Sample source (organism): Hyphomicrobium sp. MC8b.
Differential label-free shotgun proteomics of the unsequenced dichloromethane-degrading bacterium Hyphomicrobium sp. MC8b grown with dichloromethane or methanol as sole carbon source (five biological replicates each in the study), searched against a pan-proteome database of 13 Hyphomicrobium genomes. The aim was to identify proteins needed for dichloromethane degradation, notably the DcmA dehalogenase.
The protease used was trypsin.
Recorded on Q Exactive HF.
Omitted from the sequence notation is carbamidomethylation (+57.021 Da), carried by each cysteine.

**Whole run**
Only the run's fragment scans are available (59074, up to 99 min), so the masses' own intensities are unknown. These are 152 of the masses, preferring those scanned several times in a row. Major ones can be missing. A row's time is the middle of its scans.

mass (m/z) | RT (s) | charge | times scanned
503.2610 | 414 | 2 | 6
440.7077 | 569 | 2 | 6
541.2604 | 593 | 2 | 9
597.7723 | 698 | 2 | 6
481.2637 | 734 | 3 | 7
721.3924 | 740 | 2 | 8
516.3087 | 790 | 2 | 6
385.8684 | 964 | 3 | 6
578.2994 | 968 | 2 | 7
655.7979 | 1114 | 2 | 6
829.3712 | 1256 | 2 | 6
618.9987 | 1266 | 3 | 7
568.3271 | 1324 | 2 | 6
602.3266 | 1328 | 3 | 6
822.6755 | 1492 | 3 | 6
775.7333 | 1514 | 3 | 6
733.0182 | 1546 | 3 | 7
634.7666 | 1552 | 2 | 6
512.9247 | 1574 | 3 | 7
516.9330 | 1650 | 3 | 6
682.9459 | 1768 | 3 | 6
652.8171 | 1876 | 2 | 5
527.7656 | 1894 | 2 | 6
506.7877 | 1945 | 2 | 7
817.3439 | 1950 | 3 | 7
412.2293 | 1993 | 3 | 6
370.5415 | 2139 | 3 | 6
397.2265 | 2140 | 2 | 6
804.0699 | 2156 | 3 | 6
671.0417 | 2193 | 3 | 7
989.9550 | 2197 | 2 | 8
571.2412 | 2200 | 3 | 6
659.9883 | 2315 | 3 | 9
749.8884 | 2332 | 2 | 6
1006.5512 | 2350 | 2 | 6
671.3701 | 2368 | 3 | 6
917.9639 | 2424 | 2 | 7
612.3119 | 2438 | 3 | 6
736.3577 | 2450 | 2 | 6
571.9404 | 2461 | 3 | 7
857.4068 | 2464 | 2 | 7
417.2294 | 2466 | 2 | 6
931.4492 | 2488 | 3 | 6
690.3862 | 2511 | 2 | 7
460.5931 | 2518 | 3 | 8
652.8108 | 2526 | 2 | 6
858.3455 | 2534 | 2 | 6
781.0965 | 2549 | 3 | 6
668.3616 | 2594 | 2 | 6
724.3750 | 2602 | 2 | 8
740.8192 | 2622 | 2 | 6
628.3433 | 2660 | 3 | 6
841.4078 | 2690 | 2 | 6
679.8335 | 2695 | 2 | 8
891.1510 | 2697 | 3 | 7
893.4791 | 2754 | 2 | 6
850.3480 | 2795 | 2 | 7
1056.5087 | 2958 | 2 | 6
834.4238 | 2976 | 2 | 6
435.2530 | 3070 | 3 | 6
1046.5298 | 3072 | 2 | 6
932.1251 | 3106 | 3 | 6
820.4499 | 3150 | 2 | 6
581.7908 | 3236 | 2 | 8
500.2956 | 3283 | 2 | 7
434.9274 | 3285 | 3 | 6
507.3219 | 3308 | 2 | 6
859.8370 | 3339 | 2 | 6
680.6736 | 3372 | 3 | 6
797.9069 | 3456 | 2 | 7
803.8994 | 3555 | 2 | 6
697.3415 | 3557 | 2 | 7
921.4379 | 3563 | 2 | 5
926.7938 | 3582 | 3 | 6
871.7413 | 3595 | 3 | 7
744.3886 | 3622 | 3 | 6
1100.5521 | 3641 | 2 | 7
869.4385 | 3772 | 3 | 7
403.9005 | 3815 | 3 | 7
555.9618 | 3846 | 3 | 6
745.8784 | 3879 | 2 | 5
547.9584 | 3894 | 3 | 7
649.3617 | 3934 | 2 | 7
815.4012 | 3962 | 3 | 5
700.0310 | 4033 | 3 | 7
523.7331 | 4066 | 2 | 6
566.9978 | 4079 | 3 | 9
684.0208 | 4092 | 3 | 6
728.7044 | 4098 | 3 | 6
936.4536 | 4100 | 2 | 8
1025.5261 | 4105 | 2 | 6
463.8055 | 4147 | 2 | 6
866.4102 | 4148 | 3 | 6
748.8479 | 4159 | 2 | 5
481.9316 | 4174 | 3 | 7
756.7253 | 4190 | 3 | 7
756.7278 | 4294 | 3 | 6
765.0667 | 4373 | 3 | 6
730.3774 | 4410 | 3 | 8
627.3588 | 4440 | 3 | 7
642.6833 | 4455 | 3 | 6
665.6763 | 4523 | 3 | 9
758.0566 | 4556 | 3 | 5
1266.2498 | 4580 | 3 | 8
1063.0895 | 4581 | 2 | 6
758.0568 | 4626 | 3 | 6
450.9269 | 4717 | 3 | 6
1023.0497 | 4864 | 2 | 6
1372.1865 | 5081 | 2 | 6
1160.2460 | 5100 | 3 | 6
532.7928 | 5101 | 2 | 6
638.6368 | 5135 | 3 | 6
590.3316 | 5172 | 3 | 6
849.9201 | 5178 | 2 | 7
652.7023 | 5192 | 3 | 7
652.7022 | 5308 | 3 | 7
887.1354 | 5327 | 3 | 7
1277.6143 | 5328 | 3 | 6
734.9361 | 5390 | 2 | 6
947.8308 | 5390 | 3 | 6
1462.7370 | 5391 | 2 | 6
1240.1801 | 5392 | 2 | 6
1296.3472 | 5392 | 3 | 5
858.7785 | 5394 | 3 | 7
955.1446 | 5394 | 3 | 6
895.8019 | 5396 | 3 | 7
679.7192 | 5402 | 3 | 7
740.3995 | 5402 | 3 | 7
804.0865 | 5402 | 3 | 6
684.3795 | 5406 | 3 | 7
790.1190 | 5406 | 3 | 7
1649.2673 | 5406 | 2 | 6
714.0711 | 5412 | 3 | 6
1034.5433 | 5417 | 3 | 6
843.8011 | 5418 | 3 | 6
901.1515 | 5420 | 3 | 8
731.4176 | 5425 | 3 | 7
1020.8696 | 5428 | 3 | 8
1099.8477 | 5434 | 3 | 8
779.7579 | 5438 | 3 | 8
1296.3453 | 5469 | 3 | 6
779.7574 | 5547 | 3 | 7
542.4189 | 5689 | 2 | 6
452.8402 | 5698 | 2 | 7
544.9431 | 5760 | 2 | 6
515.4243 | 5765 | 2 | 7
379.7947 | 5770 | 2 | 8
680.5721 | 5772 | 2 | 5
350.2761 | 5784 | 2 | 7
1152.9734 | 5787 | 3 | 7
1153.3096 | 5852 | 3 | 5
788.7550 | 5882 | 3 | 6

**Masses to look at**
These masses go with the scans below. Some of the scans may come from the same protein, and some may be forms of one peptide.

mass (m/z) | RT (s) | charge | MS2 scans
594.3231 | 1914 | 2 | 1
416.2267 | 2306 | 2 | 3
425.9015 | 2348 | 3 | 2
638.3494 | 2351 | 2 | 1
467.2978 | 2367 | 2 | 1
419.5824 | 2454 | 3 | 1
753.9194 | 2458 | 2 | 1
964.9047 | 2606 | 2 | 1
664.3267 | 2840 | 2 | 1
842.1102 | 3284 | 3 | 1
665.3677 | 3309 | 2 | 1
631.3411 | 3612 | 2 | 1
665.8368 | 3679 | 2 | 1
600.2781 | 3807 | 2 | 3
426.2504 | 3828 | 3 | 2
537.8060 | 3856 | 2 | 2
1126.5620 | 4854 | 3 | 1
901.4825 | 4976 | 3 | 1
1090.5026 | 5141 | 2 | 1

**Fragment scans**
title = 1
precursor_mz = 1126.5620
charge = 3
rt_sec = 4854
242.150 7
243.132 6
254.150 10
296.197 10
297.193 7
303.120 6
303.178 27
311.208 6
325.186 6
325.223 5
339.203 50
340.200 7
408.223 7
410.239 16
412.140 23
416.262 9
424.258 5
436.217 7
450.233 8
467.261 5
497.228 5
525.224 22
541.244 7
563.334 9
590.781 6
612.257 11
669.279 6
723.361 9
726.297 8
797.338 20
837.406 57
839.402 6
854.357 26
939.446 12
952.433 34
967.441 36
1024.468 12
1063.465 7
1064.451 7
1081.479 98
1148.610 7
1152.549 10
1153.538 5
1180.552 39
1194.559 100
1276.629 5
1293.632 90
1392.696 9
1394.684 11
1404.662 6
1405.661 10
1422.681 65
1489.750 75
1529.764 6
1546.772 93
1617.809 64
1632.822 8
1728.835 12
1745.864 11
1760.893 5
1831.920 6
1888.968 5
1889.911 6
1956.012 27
Fragment ions: 242.150 -> LQ internal, 243.132 -> LE internal, 254.150 -> GPV internal, 296.197 -> PVV internal, 303.178 -> y3, 325.186 -> AGPV internal, 339.203 -> PLQ internal, 410.239 -> PLQA internal, 412.140 -> b3, 416.262 -> y4, 467.261 -> PLQAG internal, 497.228 -> a4, 525.224 -> b4, 541.244 -> b12++, 563.334 -> y5, 590.781 -> b13++, 612.257 -> b5, 669.279 -> b6, 723.361 -> y6, 726.297 -> b7, 797.338 -> b8, 837.406 -> y7, 854.357 -> b9, 939.446 -> a10, 952.433 -> y8, 967.441 -> b10, 1024.468 -> b11, 1064.451 -> b12-NH3, 1081.479 -> b12, 1180.552 -> b13, 1194.559 -> y10, 1293.632 -> b14, 1392.696 -> y12, 1394.684 -> a15, 1404.662 -> b15-H2O, 1405.661 -> b15-NH3, 1422.681 -> b15, 1489.750 -> y13, 1546.772 -> y14, 1617.809 -> y15, 1632.822 -> b17, 1728.835 -> y16-NH3, 1745.864 -> y16, 1760.893 -> b18, 1831.920 -> b19, 1956.012 -> y18
Proposed sequence: NCHISGGAGIGGVLEPLQAGPVVIEDNCFIGAR, probability 99%
From: 2,3,4,5-tetrahydropyridine-2,6-dicarboxylate N-succinyltransferase (dapD, A0A1I7MTI8, Hyphomicrobium facile)

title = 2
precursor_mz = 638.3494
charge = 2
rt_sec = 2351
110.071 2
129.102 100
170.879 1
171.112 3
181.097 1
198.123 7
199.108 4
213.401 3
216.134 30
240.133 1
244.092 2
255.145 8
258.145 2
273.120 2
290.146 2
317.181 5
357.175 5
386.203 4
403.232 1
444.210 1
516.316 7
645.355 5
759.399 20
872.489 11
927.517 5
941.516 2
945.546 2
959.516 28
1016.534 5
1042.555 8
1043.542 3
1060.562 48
Fragment ions: 198.123 -> b2-H2O, 199.108 -> b2-NH3, 216.134 -> b2, 244.092 -> NE internal, 273.120 -> y2-NH3, 290.146 -> y2, 317.181 -> b3, 357.175 -> INE internal, 386.203 -> b4-H2O, 403.232 -> y3, 444.210 -> SINE internal, 516.316 -> y4, 645.355 -> y5, 759.399 -> y6, 872.489 -> y7, 959.516 -> y8, 1042.555 -> y9-H2O, 1043.542 -> y9-NH3, 1060.562 -> y9
Proposed sequence: SKTSINELLRD, probability 99%
From: 2,3,4,5-tetrahydropyridine-2,6-dicarboxylate N-succinyltransferase (dapD, A0A1I7MTI8, Hyphomicrobium facile)

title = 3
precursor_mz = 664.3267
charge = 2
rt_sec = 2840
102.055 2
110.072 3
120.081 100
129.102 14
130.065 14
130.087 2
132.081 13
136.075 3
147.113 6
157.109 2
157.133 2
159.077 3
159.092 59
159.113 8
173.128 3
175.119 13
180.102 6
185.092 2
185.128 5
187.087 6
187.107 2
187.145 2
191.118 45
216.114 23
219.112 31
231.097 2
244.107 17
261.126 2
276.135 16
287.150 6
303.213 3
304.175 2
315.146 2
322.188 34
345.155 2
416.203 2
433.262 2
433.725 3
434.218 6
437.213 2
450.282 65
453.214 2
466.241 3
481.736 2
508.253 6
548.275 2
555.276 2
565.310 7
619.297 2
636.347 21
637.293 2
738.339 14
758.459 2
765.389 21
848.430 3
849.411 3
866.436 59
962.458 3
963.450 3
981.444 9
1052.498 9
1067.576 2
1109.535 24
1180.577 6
Fragment ions: 102.055 -> imm E, 120.081 -> imm F, 129.102 -> y1-H2O, 130.087 -> y1-NH3, 147.113 -> y1, 159.092 -> imm W, 191.118 -> a2, 216.114 -> GW-CO internal, 219.112 -> b2, 231.097 -> TE internal, 244.107 -> GW internal, 276.135 -> b3, 303.213 -> y2, 304.175 -> FR internal, 315.146 -> AGW internal, 345.155 -> GWT internal, 433.262 -> y3-NH3, 433.725 -> y7++, 450.282 -> y3, 555.276 -> y9++, 565.310 -> y4, 636.347 -> y5, 765.389 -> y6, 848.430 -> y7-H2O, 849.411 -> y7-NH3, 866.436 -> y7, 1109.535 -> y9, 1180.577 -> y10
Proposed sequence: FAGWTEADFRK, probability 99%
From: 2,3,4,5-tetrahydropyridine-2,6-dicarboxylate N-succinyltransferase (dapD, A0A1I7MTI8, Hyphomicrobium facile)

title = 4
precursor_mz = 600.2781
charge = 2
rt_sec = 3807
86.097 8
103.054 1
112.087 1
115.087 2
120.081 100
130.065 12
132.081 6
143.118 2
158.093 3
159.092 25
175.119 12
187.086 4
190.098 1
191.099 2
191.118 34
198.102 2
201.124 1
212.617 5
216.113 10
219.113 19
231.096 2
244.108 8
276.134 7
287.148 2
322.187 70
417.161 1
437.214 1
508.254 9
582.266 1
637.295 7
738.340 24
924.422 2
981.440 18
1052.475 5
Against scan 3, this peptide measures about 128.10 Da lighter. Shared peaks include scan 3's b2 and b3. Moved by the same mass: scan 3's y2 to 175.119 (y1 here), y3 to 322.187 (y2 here), y4 to 437.214 (y3 here), y5 to 508.254 (y4 here), y6 to 637.295 (y5 here).
Fragment ions: 112.087 -> imm R-NH3, 120.081 -> imm F, 158.093 -> y1-NH3, 159.092 -> imm W, 175.119 -> y1, 191.118 -> a2, 216.113 -> GW-CO internal, 219.113 -> b2, 231.096 -> TE internal, 244.108 -> GW internal, 276.134 -> b3, 322.187 -> y2, 417.161 -> TEAD internal, 437.214 -> y3, 508.254 -> y4, 637.295 -> y5, 738.340 -> y6, 924.422 -> y7, 981.440 -> y8, 1052.475 -> y9
Proposed sequence: FAGWTEADFR, probability 99%
From: 2,3,4,5-tetrahydropyridine-2,6-dicarboxylate N-succinyltransferase (dapD, A0A1I7MTI8, Hyphomicrobium facile)

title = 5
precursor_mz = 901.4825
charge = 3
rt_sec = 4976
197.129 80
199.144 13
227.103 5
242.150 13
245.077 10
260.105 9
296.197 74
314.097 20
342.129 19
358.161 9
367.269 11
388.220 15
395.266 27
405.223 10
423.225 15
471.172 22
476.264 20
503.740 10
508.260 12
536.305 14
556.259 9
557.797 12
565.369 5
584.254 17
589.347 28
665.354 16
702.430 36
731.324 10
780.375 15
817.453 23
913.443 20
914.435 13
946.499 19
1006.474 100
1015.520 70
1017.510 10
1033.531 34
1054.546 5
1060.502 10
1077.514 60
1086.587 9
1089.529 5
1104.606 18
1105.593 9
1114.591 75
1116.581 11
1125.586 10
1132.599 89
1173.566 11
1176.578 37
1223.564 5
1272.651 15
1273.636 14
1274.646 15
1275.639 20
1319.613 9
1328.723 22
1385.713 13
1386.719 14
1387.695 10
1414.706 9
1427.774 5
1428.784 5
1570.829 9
Fragment ions: 296.197 -> VPV internal, 342.129 -> PED internal, 358.161 -> IDE internal, 395.266 -> PIAL internal, 405.223 -> b4, 423.225 -> y3, 476.264 -> b5, 508.260 -> b10-H2O++, 536.305 -> y4, 557.797 -> b11-H2O++, 589.347 -> b6, 702.430 -> b7, 817.453 -> b8, 946.499 -> b9, 1015.520 -> b10-H2O, 1033.531 -> b10, 1104.606 -> a11, 1105.593 -> y20-NH3++, 1114.591 -> b11-H2O, 1132.599 -> b11, 1328.723 -> b13, 1570.829 -> y14
Proposed sequence: HGPIALIDESVPVIVVAPEDDLFEK, probability 90%
From: a variant or close relative of Glutamine--fructose-6-phosphate aminotransferase [isomerizing] (glmS, A0A1I7NV28, Hyphomicrobium facile)

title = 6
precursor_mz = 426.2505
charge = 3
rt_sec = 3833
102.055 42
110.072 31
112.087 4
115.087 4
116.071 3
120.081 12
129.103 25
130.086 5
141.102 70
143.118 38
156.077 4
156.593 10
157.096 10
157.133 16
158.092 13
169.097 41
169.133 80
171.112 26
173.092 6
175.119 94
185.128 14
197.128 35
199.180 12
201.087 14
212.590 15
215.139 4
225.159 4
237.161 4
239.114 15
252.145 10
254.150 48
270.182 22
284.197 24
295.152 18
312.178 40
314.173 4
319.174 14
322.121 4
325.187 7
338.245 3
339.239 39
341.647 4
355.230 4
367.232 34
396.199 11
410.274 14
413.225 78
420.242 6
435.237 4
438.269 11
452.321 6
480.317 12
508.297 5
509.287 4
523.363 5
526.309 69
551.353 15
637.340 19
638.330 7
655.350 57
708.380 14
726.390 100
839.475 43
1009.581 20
Fragment ions: 102.055 -> imm E, 110.072 -> imm H, 112.087 -> imm R-NH3, 129.103 -> VG-CO internal, 141.102 -> a2, 143.118 -> GL-CO internal, 156.593 -> y2++, 157.096 -> VG internal, 157.133 -> LA-CO internal, 158.092 -> y1-NH3, 169.097 -> b2, 169.133 -> PV-CO internal, 171.112 -> GL internal, 173.092 -> AE-CO internal, 175.119 -> y1, 185.128 -> LA internal, 197.128 -> PV internal, 201.087 -> AE internal, 215.139 -> LT internal, 239.114 -> TH internal, 254.150 -> PVG internal, 270.182 -> VGL internal, 284.197 -> GLL internal, 295.152 -> y2-NH3, 312.178 -> y2, 314.173 -> LAE internal, 319.174 -> y5-H2O++, 325.187 -> b4, 367.232 -> PVGL internal, 396.199 -> y3-NH3, 410.274 -> a5, 413.225 -> y3, 420.242 -> y7++, 438.269 -> b5, 480.317 -> PVGLL internal, 508.297 -> y4-H2O, 509.287 -> y4-NH3, 523.363 -> a6, 526.309 -> y4, 551.353 -> b6, 637.340 -> y5-H2O, 638.330 -> y5-NH3, 655.350 -> y5, 708.380 -> y6-H2O, 726.390 -> y6, 839.475 -> y7, 1009.581 -> y9
Proposed sequence: APVGLLAELTHR, probability 99%
From: PqqA peptide cyclase (pqqE, N0B324, Hyphomicrobium denitrificans)

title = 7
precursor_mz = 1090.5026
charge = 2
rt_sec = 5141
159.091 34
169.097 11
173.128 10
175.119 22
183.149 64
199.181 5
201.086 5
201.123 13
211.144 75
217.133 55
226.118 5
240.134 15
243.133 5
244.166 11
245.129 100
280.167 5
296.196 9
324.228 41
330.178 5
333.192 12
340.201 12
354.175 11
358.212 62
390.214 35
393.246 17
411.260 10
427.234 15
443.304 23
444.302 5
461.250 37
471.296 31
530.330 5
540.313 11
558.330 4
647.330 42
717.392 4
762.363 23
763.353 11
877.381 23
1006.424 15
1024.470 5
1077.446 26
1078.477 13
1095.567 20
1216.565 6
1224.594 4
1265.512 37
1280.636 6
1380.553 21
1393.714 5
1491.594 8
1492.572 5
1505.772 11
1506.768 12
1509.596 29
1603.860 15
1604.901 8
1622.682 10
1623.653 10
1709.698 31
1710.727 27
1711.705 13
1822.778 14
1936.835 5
Fragment ions: 159.091 -> imm W, 173.128 -> IS-CO internal, 183.149 -> PI-CO internal, 201.086 -> AE internal, 201.123 -> IS internal, 211.144 -> PI internal, 217.133 -> a2, 243.133 -> IE internal, 245.129 -> b2, 324.228 -> PII internal, 333.192 -> y2, 340.201 -> b3-H2O, 358.212 -> b3, 390.214 -> y3, 411.260 -> PIIS internal, 443.304 -> a4, 461.250 -> y4, 471.296 -> b4, 530.330 -> a5, 540.313 -> b5-H2O, 558.330 -> b5, 647.330 -> y5, 762.363 -> y6, 877.381 -> y7, 1006.424 -> y8, 1265.512 -> y11, 1380.553 -> y12, 1491.594 -> y13-H2O, 1492.572 -> y13-NH3, 1509.596 -> y13, 1622.682 -> y14, 1709.698 -> y15, 1822.778 -> y16
Proposed sequence: FPIISIEDGMAEDDWAGWK, probability 99%

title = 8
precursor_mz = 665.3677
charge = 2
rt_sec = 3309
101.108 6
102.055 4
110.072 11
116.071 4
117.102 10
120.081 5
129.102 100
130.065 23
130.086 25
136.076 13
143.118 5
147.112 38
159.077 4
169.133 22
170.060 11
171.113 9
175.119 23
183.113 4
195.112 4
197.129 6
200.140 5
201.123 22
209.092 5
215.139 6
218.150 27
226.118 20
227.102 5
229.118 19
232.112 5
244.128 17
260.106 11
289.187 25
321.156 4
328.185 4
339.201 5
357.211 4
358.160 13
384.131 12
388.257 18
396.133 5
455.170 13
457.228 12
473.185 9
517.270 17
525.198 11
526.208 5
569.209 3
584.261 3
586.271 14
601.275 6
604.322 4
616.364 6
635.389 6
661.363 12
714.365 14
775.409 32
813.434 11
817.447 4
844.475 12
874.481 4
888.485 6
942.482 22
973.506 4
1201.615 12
Fragment ions: 101.108 -> a1, 102.055 -> imm E, 129.102 -> y1-H2O, 130.086 -> y1-NH3, 147.112 -> y1, 200.140 -> y2-H2O, 201.123 -> y2-NH3, 218.150 -> y2, 226.118 -> b2-H2O, 227.102 -> b2-NH3, 244.128 -> b2, 289.187 -> y3, 328.185 -> DIV internal, 339.201 -> b3-H2O, 357.211 -> b3, 358.160 -> DLE internal, 388.257 -> y4, 457.228 -> EDIV internal, 473.185 -> DLED internal, 584.261 -> b5-NH3, 601.275 -> b5, 616.364 -> y6, 714.365 -> b6, 813.434 -> b7, 844.475 -> y8, 942.482 -> b8, 973.506 -> y9, 1201.615 -> y11
Proposed sequence: KDLEDIVEVAAK, probability 99%
From: PqqA peptide cyclase (pqqE, N0B324, Hyphomicrobium denitrificans)

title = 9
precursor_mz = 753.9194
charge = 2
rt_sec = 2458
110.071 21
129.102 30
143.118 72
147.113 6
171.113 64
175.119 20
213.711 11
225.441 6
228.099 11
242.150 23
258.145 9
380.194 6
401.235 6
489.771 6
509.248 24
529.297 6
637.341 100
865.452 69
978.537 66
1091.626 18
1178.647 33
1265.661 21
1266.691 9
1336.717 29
Fragment ions: none
Proposed sequence: not identified

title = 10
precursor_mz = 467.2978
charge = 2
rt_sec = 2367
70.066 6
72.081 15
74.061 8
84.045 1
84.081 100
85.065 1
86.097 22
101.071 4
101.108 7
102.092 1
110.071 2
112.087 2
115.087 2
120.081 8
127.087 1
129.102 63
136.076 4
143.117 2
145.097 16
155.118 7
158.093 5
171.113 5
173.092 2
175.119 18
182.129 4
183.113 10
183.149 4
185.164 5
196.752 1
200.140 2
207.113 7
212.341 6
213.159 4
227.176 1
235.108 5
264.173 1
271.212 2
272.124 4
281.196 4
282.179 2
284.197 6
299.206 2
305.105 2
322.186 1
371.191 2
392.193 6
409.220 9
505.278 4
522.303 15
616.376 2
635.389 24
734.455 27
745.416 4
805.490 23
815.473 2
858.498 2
Fragment ions: 72.081 -> imm V, 84.081 -> imm K-NH3, 86.097 -> imm L/I, 101.108 -> a1, 112.087 -> imm R-NH3, 120.081 -> imm F, 143.117 -> AV-CO internal, 158.093 -> y1-NH3, 171.113 -> AV internal, 175.119 -> y1, 182.129 -> b2-H2O, 183.113 -> b2-NH3, 185.164 -> VL-CO internal, 200.140 -> b2, 207.113 -> SF-CO internal, 213.159 -> VL internal, 227.176 -> LL internal, 235.108 -> SF internal, 271.212 -> a3, 281.196 -> b3-H2O, 282.179 -> b3-NH3, 284.197 -> AVL internal, 299.206 -> b3, 322.186 -> y2, 392.193 -> y3-NH3, 409.220 -> y3, 505.278 -> y4-NH3, 522.303 -> y4, 635.389 -> y5, 734.455 -> y6, 805.490 -> y7
Proposed sequence: KAVLLSFR, probability 99%
From: 2,3,4,5-tetrahydropyridine-2,6-dicarboxylate N-succinyltransferase (dapD, A0A1I7MTI8, Hyphomicrobium facile)

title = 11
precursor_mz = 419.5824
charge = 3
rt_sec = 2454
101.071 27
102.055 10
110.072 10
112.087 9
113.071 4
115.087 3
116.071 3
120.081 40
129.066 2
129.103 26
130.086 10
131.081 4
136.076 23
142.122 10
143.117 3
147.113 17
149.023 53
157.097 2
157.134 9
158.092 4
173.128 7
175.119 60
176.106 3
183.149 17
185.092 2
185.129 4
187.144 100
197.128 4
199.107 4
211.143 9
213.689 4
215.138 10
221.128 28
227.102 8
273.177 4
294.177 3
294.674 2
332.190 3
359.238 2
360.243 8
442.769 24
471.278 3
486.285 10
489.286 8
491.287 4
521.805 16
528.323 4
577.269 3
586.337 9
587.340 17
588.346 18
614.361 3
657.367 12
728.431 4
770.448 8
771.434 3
Fragment ions: 102.055 -> imm E, 112.087 -> imm R-NH3, 158.092 -> y1-NH3, 175.119 -> y1, 187.144 -> a2, 197.128 -> b2-H2O, 215.138 -> b2, 273.177 -> y4++, 442.769 -> y7++, 486.285 -> y8++, 521.805 -> y9++, 528.323 -> y4-NH3, 657.367 -> y5-NH3, 770.448 -> y6-NH3
Proposed sequence: TIASPLETIRR, probability 99%
From: Putative pre-16S rRNA nuclease (SAMN04488557_0980, A0A1I7N199, Hyphomicrobium facile)

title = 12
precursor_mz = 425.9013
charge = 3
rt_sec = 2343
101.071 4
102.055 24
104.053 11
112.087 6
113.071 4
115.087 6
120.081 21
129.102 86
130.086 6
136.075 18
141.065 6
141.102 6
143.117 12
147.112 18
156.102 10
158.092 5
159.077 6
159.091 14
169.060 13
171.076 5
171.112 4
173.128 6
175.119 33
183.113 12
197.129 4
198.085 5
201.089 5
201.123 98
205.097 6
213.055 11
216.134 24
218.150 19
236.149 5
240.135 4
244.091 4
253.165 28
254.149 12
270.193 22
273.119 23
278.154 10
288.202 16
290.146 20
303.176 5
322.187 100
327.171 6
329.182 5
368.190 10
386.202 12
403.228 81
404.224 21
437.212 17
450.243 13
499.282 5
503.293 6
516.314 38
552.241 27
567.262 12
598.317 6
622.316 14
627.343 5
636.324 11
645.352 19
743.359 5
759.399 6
The same neutral mass as scan 2, in a different charge state and at about the same time. The peaks in common include scan 2's b2, y2, y3, y4, y5 and y6.
Fragment ions: 102.055 -> imm E, 112.087 -> imm R-NH3, 216.134 -> b2, 273.119 -> y2-NH3, 290.146 -> y2, 386.202 -> b4-H2O, 403.228 -> y3, 499.282 -> b5-H2O, 516.314 -> y4, 627.343 -> y5-H2O, 645.352 -> y5, 743.359 -> b7-NH3, 759.399 -> y6
Proposed sequence: SKTSINELLRD, probability 99%
From: 2,3,4,5-tetrahydropyridine-2,6-dicarboxylate N-succinyltransferase (dapD, A0A1I7MTI8, Hyphomicrobium facile)

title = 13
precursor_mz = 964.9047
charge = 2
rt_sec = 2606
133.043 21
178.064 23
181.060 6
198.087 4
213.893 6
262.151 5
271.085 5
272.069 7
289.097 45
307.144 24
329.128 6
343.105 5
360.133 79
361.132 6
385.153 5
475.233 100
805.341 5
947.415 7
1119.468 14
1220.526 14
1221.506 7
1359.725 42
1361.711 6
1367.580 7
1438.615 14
Fragment ions: 133.043 -> a1, 271.085 -> b2-H2O, 272.069 -> b2-NH3, 289.097 -> b2, 307.144 -> y2, 329.128 -> PAC internal, 343.105 -> b3-NH3, 360.133 -> b3, 475.233 -> y4, 805.341 -> y7, 947.415 -> y9, 1119.468 -> y11, 1220.526 -> y12, 1367.580 -> y13, 1438.615 -> y14
Proposed sequence: CQAMAFTGDAANTDPACK, probability 99%
From: PqqA peptide cyclase (pqqE, N0B324, Hyphomicrobium denitrificans)

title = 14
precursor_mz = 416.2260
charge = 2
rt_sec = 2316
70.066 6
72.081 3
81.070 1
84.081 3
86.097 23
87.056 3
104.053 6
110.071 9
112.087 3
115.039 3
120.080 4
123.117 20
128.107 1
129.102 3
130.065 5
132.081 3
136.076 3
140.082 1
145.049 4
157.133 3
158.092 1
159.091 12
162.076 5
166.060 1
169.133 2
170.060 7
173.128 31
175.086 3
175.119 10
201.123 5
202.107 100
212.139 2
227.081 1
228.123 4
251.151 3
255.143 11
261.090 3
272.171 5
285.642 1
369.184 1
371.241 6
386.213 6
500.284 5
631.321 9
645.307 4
Fragment ions: 70.066 -> imm P, 72.081 -> imm V, 86.097 -> imm L/I, 104.053 -> imm M, 112.087 -> imm R-NH3, 158.092 -> y1-NH3, 173.128 -> a2, 175.119 -> y1, 201.123 -> b2, 255.143 -> y2-NH3, 272.171 -> y2, 371.241 -> y3, 500.284 -> y4, 631.321 -> y5
Proposed sequence: SLMEVPR, probability 80%; else anything else, probability 20%
From: Glutamine--fructose-6-phosphate aminotransferase [isomerizing] (glmS, A0A1I7NV28, Hyphomicrobium facile), if the peptide is right

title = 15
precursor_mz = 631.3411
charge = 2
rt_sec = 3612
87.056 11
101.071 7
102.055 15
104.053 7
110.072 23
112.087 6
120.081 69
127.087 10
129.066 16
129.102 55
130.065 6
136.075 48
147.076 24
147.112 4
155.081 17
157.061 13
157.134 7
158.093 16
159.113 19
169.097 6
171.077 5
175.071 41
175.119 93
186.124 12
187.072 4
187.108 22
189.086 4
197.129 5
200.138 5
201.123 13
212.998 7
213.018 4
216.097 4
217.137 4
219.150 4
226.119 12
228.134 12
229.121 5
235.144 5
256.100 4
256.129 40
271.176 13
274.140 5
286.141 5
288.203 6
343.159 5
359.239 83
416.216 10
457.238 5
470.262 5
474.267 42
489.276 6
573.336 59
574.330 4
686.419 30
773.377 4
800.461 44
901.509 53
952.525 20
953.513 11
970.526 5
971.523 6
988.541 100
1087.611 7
Fragment ions: 87.056 -> imm N, 112.087 -> imm R-NH3, 147.076 -> a2, 157.061 -> b2-H2O, 158.093 -> y1-NH3, 159.113 -> SV-CO internal, 169.097 -> SV-H2O internal, 171.077 -> ST-H2O internal, 175.071 -> b2, 175.119 -> y1, 187.072 -> DA internal, 187.108 -> SV internal, 189.086 -> ST internal, 200.138 -> NL-CO internal, 216.097 -> TN internal, 228.134 -> NL internal, 256.129 -> b3-H2O, 271.176 -> y2-NH3, 274.140 -> b3, 286.141 -> VDA internal, 288.203 -> y2, 343.159 -> b4-H2O, 359.239 -> y3, 416.216 -> STNL internal, 457.238 -> y4-NH3, 474.267 -> y4, 573.336 -> y5, 686.419 -> y6, 800.461 -> y7, 901.509 -> y8, 970.526 -> y9-H2O, 971.523 -> y9-NH3, 988.541 -> y9, 1087.611 -> y10
Proposed sequence: SSVSTNLVDALR, probability 99%
From: Glutamine--fructose-6-phosphate aminotransferase [isomerizing] (glmS, A0A1I7NV28, Hyphomicrobium facile)

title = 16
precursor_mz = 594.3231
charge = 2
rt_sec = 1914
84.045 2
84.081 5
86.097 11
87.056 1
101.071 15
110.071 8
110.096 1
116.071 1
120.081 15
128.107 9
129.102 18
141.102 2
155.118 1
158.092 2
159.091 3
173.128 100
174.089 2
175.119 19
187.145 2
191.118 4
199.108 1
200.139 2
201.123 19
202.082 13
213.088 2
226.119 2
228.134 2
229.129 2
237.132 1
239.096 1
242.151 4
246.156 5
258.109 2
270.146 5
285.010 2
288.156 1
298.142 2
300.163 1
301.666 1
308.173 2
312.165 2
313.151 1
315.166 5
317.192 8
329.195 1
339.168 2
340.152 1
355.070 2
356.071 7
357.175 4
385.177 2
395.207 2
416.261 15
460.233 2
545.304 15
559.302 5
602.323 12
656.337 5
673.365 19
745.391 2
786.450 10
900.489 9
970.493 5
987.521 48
Fragment ions: 84.045 -> imm E-H2O, 86.097 -> imm L/I, 87.056 -> imm N, 101.071 -> imm Q, 158.092 -> y1-NH3, 173.128 -> a2, 174.089 -> SN-CO internal, 175.119 -> y1, 200.139 -> NL-CO internal, 201.123 -> b2, 202.082 -> SN internal, 228.134 -> NL internal, 229.129 -> y2-NH3, 242.151 -> LQ internal, 246.156 -> y2, 258.109 -> QE internal, 270.146 -> b3-H2O, 288.156 -> b3, 300.163 -> y3-NH3, 315.166 -> SNL internal, 317.192 -> y3, 339.168 -> QEV-H2O internal, 357.175 -> QEV internal, 385.177 -> b4-NH3, 416.261 -> y4, 545.304 -> y5, 656.337 -> y6-NH3, 673.365 -> y6, 786.450 -> y7, 900.489 -> y8, 970.493 -> y9-NH3, 987.521 -> y9
Proposed sequence: TVSNLQEVAAR, probability 99%
From: Glutamine--fructose-6-phosphate aminotransferase [isomerizing] (glmS, A0A1I7NV28, Hyphomicrobium facile)

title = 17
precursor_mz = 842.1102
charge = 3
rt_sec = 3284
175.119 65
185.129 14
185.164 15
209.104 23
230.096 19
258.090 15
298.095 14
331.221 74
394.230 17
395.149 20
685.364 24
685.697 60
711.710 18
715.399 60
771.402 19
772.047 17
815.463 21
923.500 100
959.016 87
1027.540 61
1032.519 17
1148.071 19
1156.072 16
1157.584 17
Fragment ions: 175.119 -> y1, 185.164 -> a2, 209.104 -> HA internal, 230.096 -> PC-CO internal, 258.090 -> PC internal, 298.095 -> CH internal, 331.221 -> y2, 394.230 -> y6++, 395.149 -> PCH internal, 815.463 -> y14++, 923.500 -> y16++, 959.016 -> y17++, 1027.540 -> y18++, 1032.519 -> y8-NH3, 1156.072 -> y20++
Proposed sequence: VLPCHASETIPGLVFDNVKDRR isolated at M+1, probability 90%
From: PqqA peptide cyclase (pqqE, N0B324, Hyphomicrobium denitrificans)

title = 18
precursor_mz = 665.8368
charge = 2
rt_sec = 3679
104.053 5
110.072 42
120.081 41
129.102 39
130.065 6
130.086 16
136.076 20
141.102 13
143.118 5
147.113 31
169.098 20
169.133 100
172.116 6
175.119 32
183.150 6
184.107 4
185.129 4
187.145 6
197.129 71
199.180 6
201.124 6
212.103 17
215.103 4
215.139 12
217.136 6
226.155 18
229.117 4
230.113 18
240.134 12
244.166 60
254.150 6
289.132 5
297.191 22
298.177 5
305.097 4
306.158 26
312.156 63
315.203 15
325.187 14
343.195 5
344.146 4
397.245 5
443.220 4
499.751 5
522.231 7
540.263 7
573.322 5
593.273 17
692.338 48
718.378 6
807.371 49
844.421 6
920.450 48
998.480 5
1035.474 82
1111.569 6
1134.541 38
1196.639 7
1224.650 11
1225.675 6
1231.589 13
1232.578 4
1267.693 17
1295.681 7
Fragment ions: 104.053 -> imm M, 169.133 -> a2, 175.119 -> y1, 197.129 -> b2, 201.124 -> DI-CO internal, 215.103 -> VD internal, 229.117 -> DI internal, 289.132 -> y2-NH3, 306.158 -> y2, 312.156 -> PVD internal, 344.146 -> DID internal, 522.231 -> y4, 540.263 -> PVDID internal, 593.273 -> y5, 692.338 -> y6, 807.371 -> y7, 920.450 -> y8, 1035.474 -> y9, 1134.541 -> y10, 1231.589 -> y11
Proposed sequence: VPVDIDVASEMR, probability 99%
From: a variant or close relative of Glutamine--fructose-6-phosphate aminotransferase [isomerizing] (glmS, A0A1I7NV28, Hyphomicrobium facile)

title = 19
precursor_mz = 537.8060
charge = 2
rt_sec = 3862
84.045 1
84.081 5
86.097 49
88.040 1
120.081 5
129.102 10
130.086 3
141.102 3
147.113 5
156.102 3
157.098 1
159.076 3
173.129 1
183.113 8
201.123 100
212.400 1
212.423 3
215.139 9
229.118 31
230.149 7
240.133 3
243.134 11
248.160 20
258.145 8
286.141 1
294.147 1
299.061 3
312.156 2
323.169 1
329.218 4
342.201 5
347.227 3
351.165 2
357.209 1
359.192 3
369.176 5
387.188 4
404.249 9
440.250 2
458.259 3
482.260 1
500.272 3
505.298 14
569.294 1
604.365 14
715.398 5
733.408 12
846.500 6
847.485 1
Fragment ions: 84.045 -> imm E-H2O, 84.081 -> imm K-NH3, 86.097 -> imm L/I, 88.040 -> a1, 129.102 -> y1-H2O, 130.086 -> y1-NH3, 147.113 -> y1, 157.098 -> GV internal, 159.076 -> TG internal, 201.123 -> a2, 215.139 -> LE-CO internal, 229.118 -> b2, 230.149 -> y2-H2O, 240.133 -> VTG-H2O internal, 243.134 -> LE internal, 248.160 -> y2, 258.145 -> VTG internal, 329.218 -> y3-H2O, 342.201 -> b3, 347.227 -> y3, 359.192 -> TGVT internal, 387.188 -> EVTG internal, 404.249 -> y4, 505.298 -> y5, 604.365 -> y6, 715.398 -> y7-H2O, 733.408 -> y7, 846.500 -> y8
Proposed sequence: DLLEVTGVTK, probability 99%
From: DUF2059 domain-containing protein (HYPDE_31068, N0B4F3, Hyphomicrobium denitrificans)

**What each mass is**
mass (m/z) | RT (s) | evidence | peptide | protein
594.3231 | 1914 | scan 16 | TVSNLQEVAAR | glmS
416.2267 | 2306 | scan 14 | SLMEVPR (uncertain) | glmS, if the peptide is right
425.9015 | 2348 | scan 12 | SKTSINELLRD | dapD
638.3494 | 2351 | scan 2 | SKTSINELLRD | dapD
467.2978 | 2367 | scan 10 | KAVLLSFR | dapD
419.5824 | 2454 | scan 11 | TIASPLETIRR | Putative pre-16S rRNA nuclease (A0A1I7N199)
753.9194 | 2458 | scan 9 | not assigned | -
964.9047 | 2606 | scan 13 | CQAMAFTGDAANTDPACK | pqqE
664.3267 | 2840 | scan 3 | FAGWTEADFRK | dapD
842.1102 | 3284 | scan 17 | VLPCHASETIPGLVFDNVKDRR isolated at M+1 | pqqE
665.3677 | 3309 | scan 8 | KDLEDIVEVAAK | pqqE
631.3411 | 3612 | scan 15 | SSVSTNLVDALR | glmS
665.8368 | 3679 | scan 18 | VPVDIDVASEMR | a variant or close relative of glmS
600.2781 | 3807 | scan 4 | FAGWTEADFR | dapD
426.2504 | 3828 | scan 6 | APVGLLAELTHR | pqqE
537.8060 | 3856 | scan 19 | DLLEVTGVTK | DUF2059 domain-containing protein (N0B4F3)
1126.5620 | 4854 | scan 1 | NCHISGGAGIGGVLEPLQAGPVVIEDNCFIGAR | dapD
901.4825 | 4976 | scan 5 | HGPIALIDESVPVIVVAPEDDLFEK | a variant or close relative of glmS
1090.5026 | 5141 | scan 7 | FPIISIEDGMAEDDWAGWK | -

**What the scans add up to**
- Scans 1, 2, 3, 4, 10 and 12: 5 peptides of 2,3,4,5-tetrahydropyridine-2,6-dicarboxylate N-succinyltransferase (dapD, A0A1I7MTI8, Hyphomicrobium facile). These scans cover residues 62-69, 93-103, 158-190 and 270-280 of its 280 residues.
- Scans 5, 15, 16 and 18: 4 peptides of Glutamine--fructose-6-phosphate aminotransferase [isomerizing] (glmS, A0A1I7NV28, Hyphomicrobium facile) or of its close relatives. Scan 14 may belong here too.
- Scans 6, 8, 13 and 17: 4 peptides of PqqA peptide cyclase (pqqE, N0B324, Hyphomicrobium denitrificans). These scans cover residues 22-33, 85-96, 271-292 and 331-348 of its 386 residues.